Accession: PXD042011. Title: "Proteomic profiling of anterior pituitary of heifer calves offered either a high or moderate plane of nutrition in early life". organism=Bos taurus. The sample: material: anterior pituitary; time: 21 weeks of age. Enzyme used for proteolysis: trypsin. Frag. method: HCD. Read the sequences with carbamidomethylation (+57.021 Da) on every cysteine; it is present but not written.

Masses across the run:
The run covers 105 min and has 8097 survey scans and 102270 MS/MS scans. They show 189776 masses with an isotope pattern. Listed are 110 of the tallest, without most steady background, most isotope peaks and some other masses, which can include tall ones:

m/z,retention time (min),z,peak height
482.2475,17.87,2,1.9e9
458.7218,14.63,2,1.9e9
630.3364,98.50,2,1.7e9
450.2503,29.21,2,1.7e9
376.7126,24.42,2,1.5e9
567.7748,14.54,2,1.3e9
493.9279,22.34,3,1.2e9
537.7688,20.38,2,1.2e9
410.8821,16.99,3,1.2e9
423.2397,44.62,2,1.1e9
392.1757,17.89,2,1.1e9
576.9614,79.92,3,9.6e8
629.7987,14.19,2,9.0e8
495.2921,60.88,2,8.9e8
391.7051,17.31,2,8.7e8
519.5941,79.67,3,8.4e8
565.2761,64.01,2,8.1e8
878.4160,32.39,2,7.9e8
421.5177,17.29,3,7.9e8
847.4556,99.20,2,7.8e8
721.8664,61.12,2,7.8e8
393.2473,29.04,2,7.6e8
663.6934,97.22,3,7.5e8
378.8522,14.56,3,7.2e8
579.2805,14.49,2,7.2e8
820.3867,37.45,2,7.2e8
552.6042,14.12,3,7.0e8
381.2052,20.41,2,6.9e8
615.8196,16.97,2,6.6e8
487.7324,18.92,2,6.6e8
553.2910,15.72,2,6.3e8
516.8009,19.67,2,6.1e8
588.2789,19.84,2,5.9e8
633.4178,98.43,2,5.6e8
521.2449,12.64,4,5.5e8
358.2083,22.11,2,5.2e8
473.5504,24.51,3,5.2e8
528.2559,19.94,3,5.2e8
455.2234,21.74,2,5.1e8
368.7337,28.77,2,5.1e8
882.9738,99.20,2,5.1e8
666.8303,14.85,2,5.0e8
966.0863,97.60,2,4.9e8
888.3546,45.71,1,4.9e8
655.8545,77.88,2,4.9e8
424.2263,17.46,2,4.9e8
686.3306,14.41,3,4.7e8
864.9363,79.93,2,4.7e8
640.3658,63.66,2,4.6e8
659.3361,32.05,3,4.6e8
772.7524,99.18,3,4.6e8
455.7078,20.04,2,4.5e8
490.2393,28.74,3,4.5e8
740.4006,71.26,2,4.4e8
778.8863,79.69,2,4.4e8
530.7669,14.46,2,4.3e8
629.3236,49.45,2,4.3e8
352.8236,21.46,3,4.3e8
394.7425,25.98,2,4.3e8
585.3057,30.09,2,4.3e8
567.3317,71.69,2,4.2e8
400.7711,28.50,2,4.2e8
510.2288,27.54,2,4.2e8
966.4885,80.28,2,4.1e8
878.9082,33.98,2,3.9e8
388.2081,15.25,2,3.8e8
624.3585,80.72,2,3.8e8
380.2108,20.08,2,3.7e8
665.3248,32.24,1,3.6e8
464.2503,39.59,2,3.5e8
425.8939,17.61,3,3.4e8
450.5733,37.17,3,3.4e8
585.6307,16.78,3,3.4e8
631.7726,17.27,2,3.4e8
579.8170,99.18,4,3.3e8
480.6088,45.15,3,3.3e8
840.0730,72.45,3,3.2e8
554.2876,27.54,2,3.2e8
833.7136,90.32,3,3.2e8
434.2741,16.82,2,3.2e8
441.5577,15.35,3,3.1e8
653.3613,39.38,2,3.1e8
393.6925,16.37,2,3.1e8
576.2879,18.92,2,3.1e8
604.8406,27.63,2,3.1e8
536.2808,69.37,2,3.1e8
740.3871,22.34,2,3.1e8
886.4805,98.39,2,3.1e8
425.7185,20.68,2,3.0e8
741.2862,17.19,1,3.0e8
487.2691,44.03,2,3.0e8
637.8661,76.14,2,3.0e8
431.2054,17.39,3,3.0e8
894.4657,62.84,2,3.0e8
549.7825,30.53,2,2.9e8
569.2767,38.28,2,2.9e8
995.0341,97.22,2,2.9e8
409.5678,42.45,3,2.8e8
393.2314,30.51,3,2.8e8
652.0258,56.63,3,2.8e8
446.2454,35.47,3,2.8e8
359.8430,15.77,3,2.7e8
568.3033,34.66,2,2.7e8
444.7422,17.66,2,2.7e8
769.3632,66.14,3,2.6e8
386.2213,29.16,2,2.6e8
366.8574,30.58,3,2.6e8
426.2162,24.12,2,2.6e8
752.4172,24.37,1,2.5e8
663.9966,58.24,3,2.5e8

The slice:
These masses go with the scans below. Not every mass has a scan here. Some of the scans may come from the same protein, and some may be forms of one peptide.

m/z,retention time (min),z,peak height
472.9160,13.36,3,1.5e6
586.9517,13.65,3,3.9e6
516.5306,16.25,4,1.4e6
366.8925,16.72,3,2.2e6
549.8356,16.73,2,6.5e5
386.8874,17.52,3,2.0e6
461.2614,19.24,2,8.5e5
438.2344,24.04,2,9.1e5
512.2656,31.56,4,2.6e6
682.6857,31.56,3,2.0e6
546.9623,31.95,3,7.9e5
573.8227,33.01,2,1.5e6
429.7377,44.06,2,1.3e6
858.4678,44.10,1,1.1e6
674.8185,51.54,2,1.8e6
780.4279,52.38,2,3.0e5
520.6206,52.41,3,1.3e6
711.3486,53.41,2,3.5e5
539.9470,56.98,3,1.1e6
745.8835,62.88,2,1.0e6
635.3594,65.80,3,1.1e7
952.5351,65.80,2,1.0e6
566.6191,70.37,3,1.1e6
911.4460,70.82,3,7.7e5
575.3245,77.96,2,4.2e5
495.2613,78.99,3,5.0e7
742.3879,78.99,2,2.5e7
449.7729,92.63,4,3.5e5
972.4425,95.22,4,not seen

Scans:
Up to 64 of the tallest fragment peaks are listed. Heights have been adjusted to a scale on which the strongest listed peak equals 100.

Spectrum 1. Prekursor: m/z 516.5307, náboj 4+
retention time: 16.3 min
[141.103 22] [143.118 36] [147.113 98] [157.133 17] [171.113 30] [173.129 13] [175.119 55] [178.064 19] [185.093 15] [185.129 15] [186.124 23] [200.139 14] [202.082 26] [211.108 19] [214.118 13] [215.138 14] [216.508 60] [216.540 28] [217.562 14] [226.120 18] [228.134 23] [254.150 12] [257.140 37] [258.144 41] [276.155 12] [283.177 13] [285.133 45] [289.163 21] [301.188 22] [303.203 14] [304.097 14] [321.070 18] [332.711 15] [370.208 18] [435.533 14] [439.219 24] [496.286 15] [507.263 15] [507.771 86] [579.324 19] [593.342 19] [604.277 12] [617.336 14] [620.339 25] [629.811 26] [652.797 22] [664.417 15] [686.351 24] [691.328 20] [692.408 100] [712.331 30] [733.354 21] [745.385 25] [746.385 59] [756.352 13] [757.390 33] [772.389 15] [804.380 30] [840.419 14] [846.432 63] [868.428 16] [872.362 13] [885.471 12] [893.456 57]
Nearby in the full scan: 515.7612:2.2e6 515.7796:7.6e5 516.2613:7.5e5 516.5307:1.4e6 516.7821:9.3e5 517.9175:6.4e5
Match: IPREPVINSSNVHGSGGSKK
Estimated confidence: fairly high
Competing matches: none in contention
Explained peaks: {"y1": 147.11, "b3-H2O++": 175.12, "internal GSG": 202.08, "b4": 496.29, "internal PREPV": 579.32, "b5": 593.34, "y7": 620.34, "y13++": 629.81, "a6": 664.42, "y14++": 686.35, "b6": 692.41, "y8": 757.39, "y17-NH3++": 840.42}

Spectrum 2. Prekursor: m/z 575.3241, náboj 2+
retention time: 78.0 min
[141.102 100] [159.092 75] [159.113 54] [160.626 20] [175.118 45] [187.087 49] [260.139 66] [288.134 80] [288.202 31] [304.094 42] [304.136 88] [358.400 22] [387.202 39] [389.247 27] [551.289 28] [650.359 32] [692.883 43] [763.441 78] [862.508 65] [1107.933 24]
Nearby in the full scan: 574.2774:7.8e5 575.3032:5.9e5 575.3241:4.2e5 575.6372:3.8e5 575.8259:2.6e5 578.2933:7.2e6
Match: TWVLVFTQR
Estimated confidence: high
Competing matches: none in contention
Explained peaks: {"W immonium": 159.09, "y1": 175.12, "a2": 260.14, "b2": 288.13, "b3": 387.20, "y4": 551.29, "y5": 650.36, "y6": 763.44, "y7": 862.51}

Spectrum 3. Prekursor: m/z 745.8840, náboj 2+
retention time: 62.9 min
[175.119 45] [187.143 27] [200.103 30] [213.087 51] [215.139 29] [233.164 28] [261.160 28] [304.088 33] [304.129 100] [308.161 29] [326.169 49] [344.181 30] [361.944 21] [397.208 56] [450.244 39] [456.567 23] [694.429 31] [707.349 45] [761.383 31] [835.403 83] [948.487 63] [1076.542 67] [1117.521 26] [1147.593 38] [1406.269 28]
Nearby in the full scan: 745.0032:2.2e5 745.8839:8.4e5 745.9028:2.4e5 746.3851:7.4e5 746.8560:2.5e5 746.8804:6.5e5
Match: ETLAQLQQEFQR
Estimated confidence: high
Competing matches: none in contention
Explained peaks: {"y1": 175.12, "internal TL-CO": 187.14, "internal AQ": 200.10, "b2-H2O": 213.09, "internal TL": 215.14, "b3-H2O": 326.17, "b3": 344.18, "b4-H2O": 397.21, "y3": 450.24, "y5": 707.35, "y6": 835.40, "y7": 948.49, "y8": 1076.54, "y9": 1147.59}

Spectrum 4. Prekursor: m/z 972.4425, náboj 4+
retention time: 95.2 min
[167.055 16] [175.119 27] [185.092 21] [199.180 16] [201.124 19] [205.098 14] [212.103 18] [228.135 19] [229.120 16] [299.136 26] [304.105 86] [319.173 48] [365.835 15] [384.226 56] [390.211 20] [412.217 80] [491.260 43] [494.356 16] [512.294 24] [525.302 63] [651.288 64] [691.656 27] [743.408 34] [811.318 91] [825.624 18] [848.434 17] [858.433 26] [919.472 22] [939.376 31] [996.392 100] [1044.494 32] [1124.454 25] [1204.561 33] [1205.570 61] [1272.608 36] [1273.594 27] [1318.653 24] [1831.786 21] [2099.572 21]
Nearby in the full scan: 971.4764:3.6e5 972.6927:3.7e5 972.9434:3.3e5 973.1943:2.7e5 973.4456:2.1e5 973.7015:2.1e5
Match: SPNIIFADADLDYAVEQAHQGVFFNQGQCCTAGSR
Estimated confidence: high
Competing matches: none in contention
Explained peaks: {"y1": 175.12, "b2": 185.09, "internal DL-CO": 201.12, "internal PN": 212.10, "internal NI": 228.14, "internal DL": 229.12, "b3": 299.14, "y3": 319.17, "a4": 384.23, "y4": 390.21, "b4": 412.22, "y5": 491.26, "b5": 525.30, "y6": 651.29, "b7": 743.41, "y7": 811.32, "b8": 858.43, "y8": 939.38, "y9": 996.39, "b10": 1044.49, "y10": 1124.45, "b12": 1272.61}

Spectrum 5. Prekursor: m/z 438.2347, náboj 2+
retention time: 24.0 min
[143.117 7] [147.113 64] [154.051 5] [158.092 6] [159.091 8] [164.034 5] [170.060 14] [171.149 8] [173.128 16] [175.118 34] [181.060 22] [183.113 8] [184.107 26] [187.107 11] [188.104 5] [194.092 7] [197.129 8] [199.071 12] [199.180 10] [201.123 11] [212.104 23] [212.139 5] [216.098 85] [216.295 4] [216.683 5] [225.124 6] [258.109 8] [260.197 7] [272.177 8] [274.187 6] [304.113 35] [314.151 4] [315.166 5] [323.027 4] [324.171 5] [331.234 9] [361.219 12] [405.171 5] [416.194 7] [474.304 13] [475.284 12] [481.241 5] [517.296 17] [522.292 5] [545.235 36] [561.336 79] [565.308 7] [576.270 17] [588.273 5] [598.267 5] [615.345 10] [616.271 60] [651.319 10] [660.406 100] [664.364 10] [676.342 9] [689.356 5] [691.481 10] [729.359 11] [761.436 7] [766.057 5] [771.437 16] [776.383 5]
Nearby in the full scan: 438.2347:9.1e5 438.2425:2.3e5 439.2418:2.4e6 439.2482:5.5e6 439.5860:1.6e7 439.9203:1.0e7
Match: QT[-18.0106]FGEAIK
Estimated confidence: fairly high
Competing matches: none in contention
Explained peaks: {"y1": 147.11, "a2": 184.11, "b2-H2O": 194.09, "b2": 212.10, "internal GEA": 258.11, "y2": 260.20, "y6-NH3++": 324.17, "y3": 331.23, "b4": 416.19, "y5": 517.30, "b5": 545.24, "b6-H2O": 598.27, "b6": 616.27, "y6": 664.36, "b7": 729.36}

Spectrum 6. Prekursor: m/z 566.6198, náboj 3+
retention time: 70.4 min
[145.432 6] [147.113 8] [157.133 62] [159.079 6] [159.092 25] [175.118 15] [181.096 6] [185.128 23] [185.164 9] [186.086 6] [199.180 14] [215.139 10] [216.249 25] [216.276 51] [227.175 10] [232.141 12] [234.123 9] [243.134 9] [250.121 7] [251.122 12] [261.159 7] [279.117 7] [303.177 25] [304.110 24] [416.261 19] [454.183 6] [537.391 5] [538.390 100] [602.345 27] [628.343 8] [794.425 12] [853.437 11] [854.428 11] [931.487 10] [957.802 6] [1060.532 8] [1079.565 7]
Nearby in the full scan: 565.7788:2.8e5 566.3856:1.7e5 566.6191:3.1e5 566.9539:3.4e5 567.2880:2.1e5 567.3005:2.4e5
Match: ALANMHESLEWLAGR
Estimated confidence: high
Competing matches: none in contention
Explained peaks: {"a2": 157.13, "W immonium": 159.09, "y1": 175.12, "b2": 185.13, "y2": 232.14, "y3": 303.18, "y4": 416.26, "internal ANMH": 454.18, "y5": 602.35, "y8": 931.49, "y9": 1060.53}

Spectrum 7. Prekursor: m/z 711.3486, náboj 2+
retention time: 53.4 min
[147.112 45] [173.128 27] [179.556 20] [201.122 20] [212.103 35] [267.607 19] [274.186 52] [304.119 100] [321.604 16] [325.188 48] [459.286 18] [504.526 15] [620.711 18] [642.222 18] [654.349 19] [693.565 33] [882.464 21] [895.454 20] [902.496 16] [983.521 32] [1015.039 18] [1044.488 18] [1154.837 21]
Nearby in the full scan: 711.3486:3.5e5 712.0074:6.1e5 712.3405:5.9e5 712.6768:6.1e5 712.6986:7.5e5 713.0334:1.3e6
Match: unidentified

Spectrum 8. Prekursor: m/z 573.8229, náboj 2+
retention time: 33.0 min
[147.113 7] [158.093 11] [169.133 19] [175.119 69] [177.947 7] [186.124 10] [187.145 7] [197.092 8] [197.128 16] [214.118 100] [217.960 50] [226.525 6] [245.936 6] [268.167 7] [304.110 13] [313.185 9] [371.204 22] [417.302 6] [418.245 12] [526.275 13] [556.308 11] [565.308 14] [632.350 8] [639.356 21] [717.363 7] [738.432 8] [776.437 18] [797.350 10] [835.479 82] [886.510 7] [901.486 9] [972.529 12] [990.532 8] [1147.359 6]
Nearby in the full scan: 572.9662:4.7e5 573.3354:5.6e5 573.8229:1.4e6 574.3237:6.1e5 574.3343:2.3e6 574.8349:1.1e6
Match: RVDQAFALAR
Estimated confidence: fairly high
Competing matches: none in contention
Explained peaks: {"y1-NH3": 158.09, "y1": 175.12, "b3": 371.20, "prec-NH3++": 565.31, "b6": 717.36, "y7": 776.44, "b8": 901.49, "b9": 972.53, "y9": 990.53}

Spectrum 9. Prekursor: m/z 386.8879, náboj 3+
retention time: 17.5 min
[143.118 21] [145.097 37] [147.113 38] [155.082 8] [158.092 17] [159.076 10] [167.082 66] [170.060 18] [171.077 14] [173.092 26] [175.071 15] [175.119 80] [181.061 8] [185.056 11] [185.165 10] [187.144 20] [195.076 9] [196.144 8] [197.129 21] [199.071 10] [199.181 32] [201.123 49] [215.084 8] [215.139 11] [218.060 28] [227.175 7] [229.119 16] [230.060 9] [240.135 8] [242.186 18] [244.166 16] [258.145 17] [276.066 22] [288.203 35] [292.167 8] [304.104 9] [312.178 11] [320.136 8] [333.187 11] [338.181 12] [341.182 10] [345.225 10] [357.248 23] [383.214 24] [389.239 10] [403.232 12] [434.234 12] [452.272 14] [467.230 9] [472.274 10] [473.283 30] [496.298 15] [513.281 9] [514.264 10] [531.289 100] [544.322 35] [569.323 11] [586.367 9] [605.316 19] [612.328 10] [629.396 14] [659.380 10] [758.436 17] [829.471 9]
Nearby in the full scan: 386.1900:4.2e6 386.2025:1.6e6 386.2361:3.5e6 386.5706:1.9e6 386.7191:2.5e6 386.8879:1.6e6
Match: ESGLLKPTSAR
Estimated confidence: high
Competing matches: none in contention
Explained peaks: {"y1-NH3": 158.09, "y1": 175.12, "b2-H2O": 199.07, "internal SGL-H2O": 240.14, "internal SGL": 258.15, "y3": 333.19, "y4": 434.23, "y5-H2O": 513.28, "y5-NH3": 514.26, "y5": 531.29, "y6": 659.38}

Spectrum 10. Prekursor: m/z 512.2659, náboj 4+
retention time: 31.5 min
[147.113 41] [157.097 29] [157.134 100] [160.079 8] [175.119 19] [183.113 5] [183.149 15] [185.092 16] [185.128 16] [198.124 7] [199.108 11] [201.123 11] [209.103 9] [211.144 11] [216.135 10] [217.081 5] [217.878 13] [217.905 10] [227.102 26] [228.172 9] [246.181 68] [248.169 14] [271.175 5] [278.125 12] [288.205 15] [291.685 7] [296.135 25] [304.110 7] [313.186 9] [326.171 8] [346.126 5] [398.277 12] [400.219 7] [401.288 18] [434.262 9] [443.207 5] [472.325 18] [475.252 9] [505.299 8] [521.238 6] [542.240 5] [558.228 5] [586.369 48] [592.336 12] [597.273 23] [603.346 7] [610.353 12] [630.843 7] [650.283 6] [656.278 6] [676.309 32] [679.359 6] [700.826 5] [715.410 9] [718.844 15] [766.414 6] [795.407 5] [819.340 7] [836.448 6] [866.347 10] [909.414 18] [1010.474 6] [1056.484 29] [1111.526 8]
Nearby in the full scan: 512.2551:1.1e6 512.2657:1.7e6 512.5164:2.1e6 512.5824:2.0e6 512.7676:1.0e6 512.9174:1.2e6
Match: SPSKPLPEVTDEYKNDVK
Estimated confidence: high
Competing matches: none in contention
Explained peaks: {"y1": 147.11, "a2": 157.10, "b2": 185.09, "y2-H2O": 228.17, "y2": 246.18, "internal PSK": 313.19, "internal PEV": 326.17, "internal TDE": 346.13, "b4": 400.22, "y4": 475.25, "internal YKND": 521.24, "y5": 603.35, "b6": 610.35, "y12++": 718.84, "y6": 766.41, "b8": 836.45, "y8": 1010.47, "y9": 1111.53}

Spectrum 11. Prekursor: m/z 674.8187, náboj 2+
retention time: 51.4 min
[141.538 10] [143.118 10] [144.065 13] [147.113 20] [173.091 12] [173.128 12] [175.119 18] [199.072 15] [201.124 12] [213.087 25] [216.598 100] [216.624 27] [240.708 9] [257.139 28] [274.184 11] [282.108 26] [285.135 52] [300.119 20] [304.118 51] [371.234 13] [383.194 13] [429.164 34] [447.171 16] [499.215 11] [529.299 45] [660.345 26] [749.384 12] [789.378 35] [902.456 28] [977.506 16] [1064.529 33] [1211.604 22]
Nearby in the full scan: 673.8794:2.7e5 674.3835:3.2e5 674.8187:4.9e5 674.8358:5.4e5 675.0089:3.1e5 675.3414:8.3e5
Match: [+42.0106]-TSSEIEMPGEVK
Estimated confidence: high
Competing matches: none in contention
Explained peaks: {"b1": 144.07, "y1": 147.11, "b2-H2O": 213.09, "b3-H2O": 300.12, "internal PGEV": 383.19, "b4-H2O": 429.16, "b4": 447.17, "y5": 529.30, "y6": 660.35, "y7": 789.38, "y8": 902.46}

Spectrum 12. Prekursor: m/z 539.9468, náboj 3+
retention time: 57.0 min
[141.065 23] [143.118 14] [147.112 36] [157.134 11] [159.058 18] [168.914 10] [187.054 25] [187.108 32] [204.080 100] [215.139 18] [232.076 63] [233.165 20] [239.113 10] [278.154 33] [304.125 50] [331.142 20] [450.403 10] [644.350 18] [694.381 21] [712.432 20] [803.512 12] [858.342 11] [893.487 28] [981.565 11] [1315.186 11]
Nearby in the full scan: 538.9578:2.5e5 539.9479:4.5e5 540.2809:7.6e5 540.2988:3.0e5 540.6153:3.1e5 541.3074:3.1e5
Match: CAVGVTHFQLVQMK
Estimated confidence: fairly high
Competing matches: none in contention
Explained peaks: {"y1": 147.11, "a2": 204.08, "b2": 232.08, "internal TH": 239.11, "y2": 278.15, "b3": 331.14, "y11++": 644.35, "y7": 893.49}

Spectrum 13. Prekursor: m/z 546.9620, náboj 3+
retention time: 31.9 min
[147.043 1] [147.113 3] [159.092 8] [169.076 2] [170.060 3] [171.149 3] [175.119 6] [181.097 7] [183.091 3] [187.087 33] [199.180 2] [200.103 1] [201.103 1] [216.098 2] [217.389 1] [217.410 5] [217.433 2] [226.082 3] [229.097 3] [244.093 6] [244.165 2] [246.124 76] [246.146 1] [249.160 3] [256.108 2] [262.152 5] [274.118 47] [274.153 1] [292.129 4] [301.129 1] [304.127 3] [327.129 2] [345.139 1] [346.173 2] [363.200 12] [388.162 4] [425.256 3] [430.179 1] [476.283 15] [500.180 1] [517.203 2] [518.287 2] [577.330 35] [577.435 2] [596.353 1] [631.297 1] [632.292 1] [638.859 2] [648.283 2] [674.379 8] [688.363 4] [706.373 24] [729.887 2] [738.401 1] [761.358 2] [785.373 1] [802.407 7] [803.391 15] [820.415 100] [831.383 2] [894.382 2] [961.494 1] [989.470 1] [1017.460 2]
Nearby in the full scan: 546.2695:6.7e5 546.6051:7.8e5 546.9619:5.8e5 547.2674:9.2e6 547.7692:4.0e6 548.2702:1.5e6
Match: YQAQLGEPRPGLGPR
Estimated confidence: high
Competing matches: none in contention
Explained peaks: {"y1": 175.12, "b2-H2O": 274.12, "b2": 292.13, "y8++": 425.26, "y10++": 518.29, "y6": 596.35, "y12++": 638.86, "y13++": 674.38, "y14-NH3++": 729.89, "y14++": 738.40}

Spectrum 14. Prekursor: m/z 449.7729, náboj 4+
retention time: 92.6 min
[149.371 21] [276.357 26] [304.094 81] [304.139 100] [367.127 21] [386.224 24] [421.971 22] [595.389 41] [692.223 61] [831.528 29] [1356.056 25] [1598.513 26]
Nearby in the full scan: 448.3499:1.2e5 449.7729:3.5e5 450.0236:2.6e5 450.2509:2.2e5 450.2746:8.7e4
Match: IRDHLALPWVPPLLR
Estimated confidence: low
Competing matches: none in contention
Explained peaks: {"y5": 595.39}

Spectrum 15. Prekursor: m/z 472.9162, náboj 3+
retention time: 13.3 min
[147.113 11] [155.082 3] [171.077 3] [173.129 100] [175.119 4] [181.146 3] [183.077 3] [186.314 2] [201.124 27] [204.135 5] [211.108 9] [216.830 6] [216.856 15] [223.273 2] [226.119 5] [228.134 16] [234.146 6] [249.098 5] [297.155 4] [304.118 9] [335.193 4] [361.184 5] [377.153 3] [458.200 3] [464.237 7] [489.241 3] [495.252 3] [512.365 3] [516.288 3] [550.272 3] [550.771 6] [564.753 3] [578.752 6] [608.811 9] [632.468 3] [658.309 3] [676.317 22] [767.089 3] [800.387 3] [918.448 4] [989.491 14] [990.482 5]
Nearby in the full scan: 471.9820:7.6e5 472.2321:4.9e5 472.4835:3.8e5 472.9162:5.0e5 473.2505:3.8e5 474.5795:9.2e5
Match: TVVQANKPDETSK
Estimated confidence: high
Competing matches: none in contention
Explained peaks: {"y1": 147.11, "a2": 173.13, "b2": 201.12, "internal VQ": 228.13, "y2": 234.15, "y3": 335.19, "y4": 464.24, "y9++": 495.25, "y10-H2O++": 550.27, "y10-NH3++": 550.77, "y11++": 608.81, "y6-H2O": 658.31, "y6": 676.32, "y8": 918.45, "y9": 989.49}

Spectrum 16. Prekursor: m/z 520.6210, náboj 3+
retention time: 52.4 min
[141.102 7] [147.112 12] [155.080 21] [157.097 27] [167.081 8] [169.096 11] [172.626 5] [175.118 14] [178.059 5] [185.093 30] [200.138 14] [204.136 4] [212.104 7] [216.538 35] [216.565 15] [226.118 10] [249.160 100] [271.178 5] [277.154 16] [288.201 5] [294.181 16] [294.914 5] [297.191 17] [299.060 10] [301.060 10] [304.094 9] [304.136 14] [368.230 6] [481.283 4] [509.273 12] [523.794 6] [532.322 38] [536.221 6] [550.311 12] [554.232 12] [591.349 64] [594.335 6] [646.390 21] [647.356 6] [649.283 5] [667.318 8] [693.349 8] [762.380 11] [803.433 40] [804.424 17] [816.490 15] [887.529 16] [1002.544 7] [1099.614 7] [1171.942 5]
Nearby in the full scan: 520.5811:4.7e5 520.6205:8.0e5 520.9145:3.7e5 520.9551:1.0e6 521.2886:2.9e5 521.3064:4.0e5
Match: YLPSPAKPDPSIFK
Estimated confidence: high
Competing matches: none in contention
Explained peaks: {"y1": 147.11, "y3++": 204.14, "a2": 249.16, "b2": 277.15, "y2": 294.18, "internal PAK": 297.19, "internal PAKPD": 509.27, "y10++": 550.31, "y5": 591.35, "y7": 803.43, "y10": 1099.61}

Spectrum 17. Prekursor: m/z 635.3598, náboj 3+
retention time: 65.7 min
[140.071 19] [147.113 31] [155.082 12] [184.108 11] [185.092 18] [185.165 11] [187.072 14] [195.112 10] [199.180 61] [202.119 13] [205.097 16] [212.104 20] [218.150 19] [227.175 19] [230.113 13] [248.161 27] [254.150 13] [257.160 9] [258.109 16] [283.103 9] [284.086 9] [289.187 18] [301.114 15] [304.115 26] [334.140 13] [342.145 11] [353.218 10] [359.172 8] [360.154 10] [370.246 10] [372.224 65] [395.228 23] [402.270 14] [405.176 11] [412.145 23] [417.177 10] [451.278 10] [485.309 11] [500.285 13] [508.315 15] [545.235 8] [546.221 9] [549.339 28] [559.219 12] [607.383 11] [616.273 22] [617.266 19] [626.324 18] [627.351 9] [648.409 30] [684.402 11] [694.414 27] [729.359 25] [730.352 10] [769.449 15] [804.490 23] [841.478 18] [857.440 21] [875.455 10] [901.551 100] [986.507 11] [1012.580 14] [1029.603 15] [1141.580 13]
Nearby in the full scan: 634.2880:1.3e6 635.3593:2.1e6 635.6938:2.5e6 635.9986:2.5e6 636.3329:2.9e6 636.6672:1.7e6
Match: QTFGEAIKQPGVVFIAAK
Estimated confidence: high
Competing matches: none in contention
Explained peaks: {"y1": 147.11, "internal PG": 155.08, "internal GE": 187.07, "a2": 202.12, "internal FG": 205.10, "b2-H2O": 212.10, "y2": 218.15, "b2": 230.11, "internal PGV": 254.15, "internal KQ": 257.16, "internal GEA": 258.11, "y3": 289.19, "internal FGE": 334.14, "internal PGVV": 353.22, "b3-H2O": 359.17, "b3-NH3": 360.15, "internal IKQ": 370.25, "y4": 402.27, "internal FGEA": 405.18, "b4-NH3": 417.18, "y9++": 451.28, "internal PGVVF": 500.29, "b5-H2O": 545.24, "b5-NH3": 546.22, "y5": 549.34, "b6-H2O": 616.27, "y6": 648.41, "b7-H2O": 729.36, "y8": 804.49, "b8-H2O": 857.44, "b8": 875.46, "y9": 901.55, "y10-NH3": 1012.58, "y10": 1029.60}

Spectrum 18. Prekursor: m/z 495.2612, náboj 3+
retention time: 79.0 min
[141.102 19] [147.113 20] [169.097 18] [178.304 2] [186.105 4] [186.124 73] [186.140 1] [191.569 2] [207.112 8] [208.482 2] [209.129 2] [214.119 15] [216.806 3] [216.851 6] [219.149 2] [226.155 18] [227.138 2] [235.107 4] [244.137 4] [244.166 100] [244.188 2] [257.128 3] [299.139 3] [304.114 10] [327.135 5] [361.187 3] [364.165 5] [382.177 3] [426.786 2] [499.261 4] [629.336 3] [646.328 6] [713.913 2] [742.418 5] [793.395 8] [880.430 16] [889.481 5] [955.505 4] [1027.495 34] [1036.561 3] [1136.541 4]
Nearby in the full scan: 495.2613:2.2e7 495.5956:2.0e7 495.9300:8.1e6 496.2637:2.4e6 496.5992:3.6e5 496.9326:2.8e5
Match: NVFSFFLNRDPK
Estimated confidence: high
Competing matches: none in contention
Explained peaks: {"y1": 147.11, "a2": 186.12, "internal FS-CO": 207.11, "b2": 214.12, "y2-H2O": 226.16, "y2-NH3": 227.14, "internal FS": 235.11, "y2": 244.17, "b3": 361.19, "internal FSF-H2O": 364.17, "internal FSF": 382.18, "internal LNRD": 499.26, "y5": 629.34, "y6": 742.42, "y7": 889.48, "y8": 1036.56}

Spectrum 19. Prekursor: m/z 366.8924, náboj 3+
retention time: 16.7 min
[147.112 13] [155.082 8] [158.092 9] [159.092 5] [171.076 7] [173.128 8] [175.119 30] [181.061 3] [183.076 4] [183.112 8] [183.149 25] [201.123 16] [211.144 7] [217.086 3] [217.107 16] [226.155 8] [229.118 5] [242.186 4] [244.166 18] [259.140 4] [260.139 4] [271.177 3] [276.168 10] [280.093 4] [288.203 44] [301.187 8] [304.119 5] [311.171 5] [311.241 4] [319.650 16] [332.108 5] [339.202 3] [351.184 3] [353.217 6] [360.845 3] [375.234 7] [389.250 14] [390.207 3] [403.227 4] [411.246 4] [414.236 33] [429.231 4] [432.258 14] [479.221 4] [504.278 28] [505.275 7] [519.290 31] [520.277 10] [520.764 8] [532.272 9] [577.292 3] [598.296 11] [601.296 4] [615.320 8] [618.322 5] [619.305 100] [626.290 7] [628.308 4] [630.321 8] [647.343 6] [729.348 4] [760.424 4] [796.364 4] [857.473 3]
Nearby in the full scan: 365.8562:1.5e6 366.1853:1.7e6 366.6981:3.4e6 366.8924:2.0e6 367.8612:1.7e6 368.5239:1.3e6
Match: LKPIQSGVTR
Estimated confidence: high
Competing matches: none in contention
Explained peaks: {"y1-NH3": 158.09, "y1": 175.12, "b2": 242.19, "y2-NH3": 259.14, "y2": 276.17, "a3": 311.24, "y3": 375.23, "y4": 432.26, "y5": 519.29, "y6-NH3": 630.32, "y6": 647.34, "y7": 760.42, "y8": 857.47}

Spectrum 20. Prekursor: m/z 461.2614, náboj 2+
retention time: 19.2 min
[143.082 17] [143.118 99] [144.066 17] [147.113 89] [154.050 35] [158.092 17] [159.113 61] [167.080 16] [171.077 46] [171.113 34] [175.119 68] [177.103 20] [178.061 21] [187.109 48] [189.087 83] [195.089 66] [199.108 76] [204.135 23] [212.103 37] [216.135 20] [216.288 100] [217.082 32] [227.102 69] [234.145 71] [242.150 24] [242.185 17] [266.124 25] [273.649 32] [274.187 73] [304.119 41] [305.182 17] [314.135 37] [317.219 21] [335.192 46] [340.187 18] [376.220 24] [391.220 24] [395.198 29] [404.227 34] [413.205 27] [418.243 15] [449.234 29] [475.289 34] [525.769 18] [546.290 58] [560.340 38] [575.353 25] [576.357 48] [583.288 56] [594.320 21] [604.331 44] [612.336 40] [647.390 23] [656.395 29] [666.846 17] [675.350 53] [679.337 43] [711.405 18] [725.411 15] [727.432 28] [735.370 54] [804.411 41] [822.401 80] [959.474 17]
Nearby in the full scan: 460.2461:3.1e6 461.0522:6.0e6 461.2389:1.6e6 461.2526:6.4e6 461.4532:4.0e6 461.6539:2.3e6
Match: GHAPEILGK
Estimated confidence: fairly high
Competing matches: none in contention
Explained peaks: {"y1": 147.11, "y2-NH3": 187.11, "b2": 195.09, "y2": 204.14, "b3": 266.12, "y3": 317.22, "y6": 656.40, "y7": 727.43}

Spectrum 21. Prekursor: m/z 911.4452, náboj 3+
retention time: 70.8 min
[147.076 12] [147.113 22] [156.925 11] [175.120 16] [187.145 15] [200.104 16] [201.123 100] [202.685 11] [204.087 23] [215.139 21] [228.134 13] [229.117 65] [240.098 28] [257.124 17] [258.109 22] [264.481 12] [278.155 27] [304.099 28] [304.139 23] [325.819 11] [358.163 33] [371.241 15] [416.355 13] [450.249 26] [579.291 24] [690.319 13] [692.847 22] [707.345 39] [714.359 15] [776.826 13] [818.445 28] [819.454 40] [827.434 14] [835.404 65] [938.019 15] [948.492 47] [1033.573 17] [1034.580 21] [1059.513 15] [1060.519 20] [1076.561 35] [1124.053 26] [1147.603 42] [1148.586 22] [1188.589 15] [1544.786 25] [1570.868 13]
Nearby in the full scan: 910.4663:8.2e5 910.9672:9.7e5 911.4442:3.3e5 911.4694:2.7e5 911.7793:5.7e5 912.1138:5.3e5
Against scan 3, the neutral mass is about 1241.56 Da heavier. Recurring here: that scan's y1, y3, y5, y6, y7, y8 and y9.
Match: DLEQQSEQQRETLAQLQQEFQR
Estimated confidence: high
Competing matches: none in contention
Explained peaks: {"y1": 175.12, "internal TL-CO": 187.15, "internal AQ": 200.10, "a2": 201.12, "internal TL": 215.14, "b2": 229.12, "internal EQ-H2O": 240.10, "internal QQ": 257.12, "internal EQ": 258.11, "b3": 358.16, "y3": 450.25, "y4": 579.29, "y5-NH3": 690.32, "y5": 707.35, "y6": 835.40, "y7": 948.49, "y8-NH3": 1059.51, "y8-NH3 iso1": 1060.52, "y8": 1076.56, "y18++": 1124.05, "y9": 1147.60}

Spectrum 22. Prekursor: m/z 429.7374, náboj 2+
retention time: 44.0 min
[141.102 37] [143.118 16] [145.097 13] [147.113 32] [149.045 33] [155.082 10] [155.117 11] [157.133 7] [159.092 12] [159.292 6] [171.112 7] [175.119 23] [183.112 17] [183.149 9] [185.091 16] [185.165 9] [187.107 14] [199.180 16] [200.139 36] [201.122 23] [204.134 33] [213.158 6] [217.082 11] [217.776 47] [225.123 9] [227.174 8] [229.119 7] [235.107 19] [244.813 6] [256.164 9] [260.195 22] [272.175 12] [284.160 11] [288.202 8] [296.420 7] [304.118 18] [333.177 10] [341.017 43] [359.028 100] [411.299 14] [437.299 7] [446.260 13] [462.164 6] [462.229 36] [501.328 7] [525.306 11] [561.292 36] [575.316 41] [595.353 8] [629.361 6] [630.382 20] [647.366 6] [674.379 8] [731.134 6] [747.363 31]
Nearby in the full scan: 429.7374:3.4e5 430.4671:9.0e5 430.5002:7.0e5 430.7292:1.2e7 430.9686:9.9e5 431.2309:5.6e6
Match: [+42.0106]-AAVLSAER
Estimated confidence: fairly high
Competing matches: none in contention
Explained peaks: {"y1": 175.12, "b2": 185.09, "a3": 256.16, "b3": 284.16, "y4": 462.23, "y5": 575.32, "y6": 674.38}

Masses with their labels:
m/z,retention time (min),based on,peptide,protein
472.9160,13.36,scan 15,TVVQANKPDETSK,ZNF638
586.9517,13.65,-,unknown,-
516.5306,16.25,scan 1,IPREPVINSSNVHGSGGSKK,ZNF638
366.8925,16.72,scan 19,LKPIQSGVTR,ZNF638
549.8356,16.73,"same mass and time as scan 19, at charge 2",LKPIQSGVTR,ZNF638
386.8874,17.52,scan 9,ESGLLKPTSAR,ZNF638
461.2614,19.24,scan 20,GHAPEILGK,SLC4A1
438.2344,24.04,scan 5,QT[-18.0106]FGEAIK,CTSD
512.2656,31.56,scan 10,SPSKPLPEVTDEYKNDVK,SSB
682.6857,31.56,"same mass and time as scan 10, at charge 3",SPSKPLPEVTDEYKNDVK,SSB
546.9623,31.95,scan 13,YQAQLGEPRPGLGPR,P3H3
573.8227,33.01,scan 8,RVDQAFALAR,CSAD
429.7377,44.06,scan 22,[+42.0106]-AAVLSAER,ACBD3
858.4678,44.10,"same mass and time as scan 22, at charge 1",[+42.0106]-AAVLSAER,ACBD3
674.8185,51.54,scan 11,[+42.0106]-TSSEIEMPGEVK,ALDH1A2
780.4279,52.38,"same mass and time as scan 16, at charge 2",YLPSPAKPDPSIFK,SLC4A1
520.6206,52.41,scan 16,YLPSPAKPDPSIFK,SLC4A1
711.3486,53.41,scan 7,unknown,-
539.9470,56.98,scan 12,CAVGVTHFQLVQMK,GLG1
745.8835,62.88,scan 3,ETLAQLQQEFQR,PFDN6
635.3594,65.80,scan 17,QTFGEAIKQPGVVFIAAK,CTSD
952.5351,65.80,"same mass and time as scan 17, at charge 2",QTFGEAIKQPGVVFIAAK,CTSD
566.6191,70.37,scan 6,ALANMHESLEWLAGR,EXOC4
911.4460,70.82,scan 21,DLEQQSEQQRETLAQLQQEFQR,PFDN6
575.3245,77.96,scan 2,TWVLVFTQR,ANXA9
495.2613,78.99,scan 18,NVFSFFLNRDPK,CTSD
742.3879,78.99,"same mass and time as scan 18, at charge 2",NVFSFFLNRDPK,CTSD
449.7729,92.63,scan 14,IRDHLALPWVPPLLR (uncertain),"CCDC22, if the peptide is right"
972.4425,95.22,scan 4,SPNIIFADADLDYAVEQAHQGVFFNQGQCCTAGSR,ALDH1A2

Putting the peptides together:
- Scans 1, 9, 15 and 19: 4 peptides of Zinc finger protein 638 (ZNF638, A0AAA9TB71). These scans cover residues 491-510, 1500-1512, 1570-1580 and 1590-1599 of its 2108 residues.
- Scans 3 and 21: 2 peptides of Prefoldin subunit 6 (PFDN6, Q17Q89). These scans cover residues 96-117 of its 129 residues.
- Scans 4 and 11: 2 peptides of Aldehyde dehydrogenase 1 family member A2 (ALDH1A2, G3X6U1). These scans cover residues 2-13 and 291-325 of its 518 residues.
- Scans 5, 17 and 18: 3 peptides of Cathepsin D (CTSD, P80209). These scans cover residues 155-172 and 205-216 of its 390 residues.
- Scans 16 and 20: 2 peptides of Anion exchange protein (SLC4A1, Q9XSW5). These scans cover residues 220-228 and 361-374 of its 930 residues.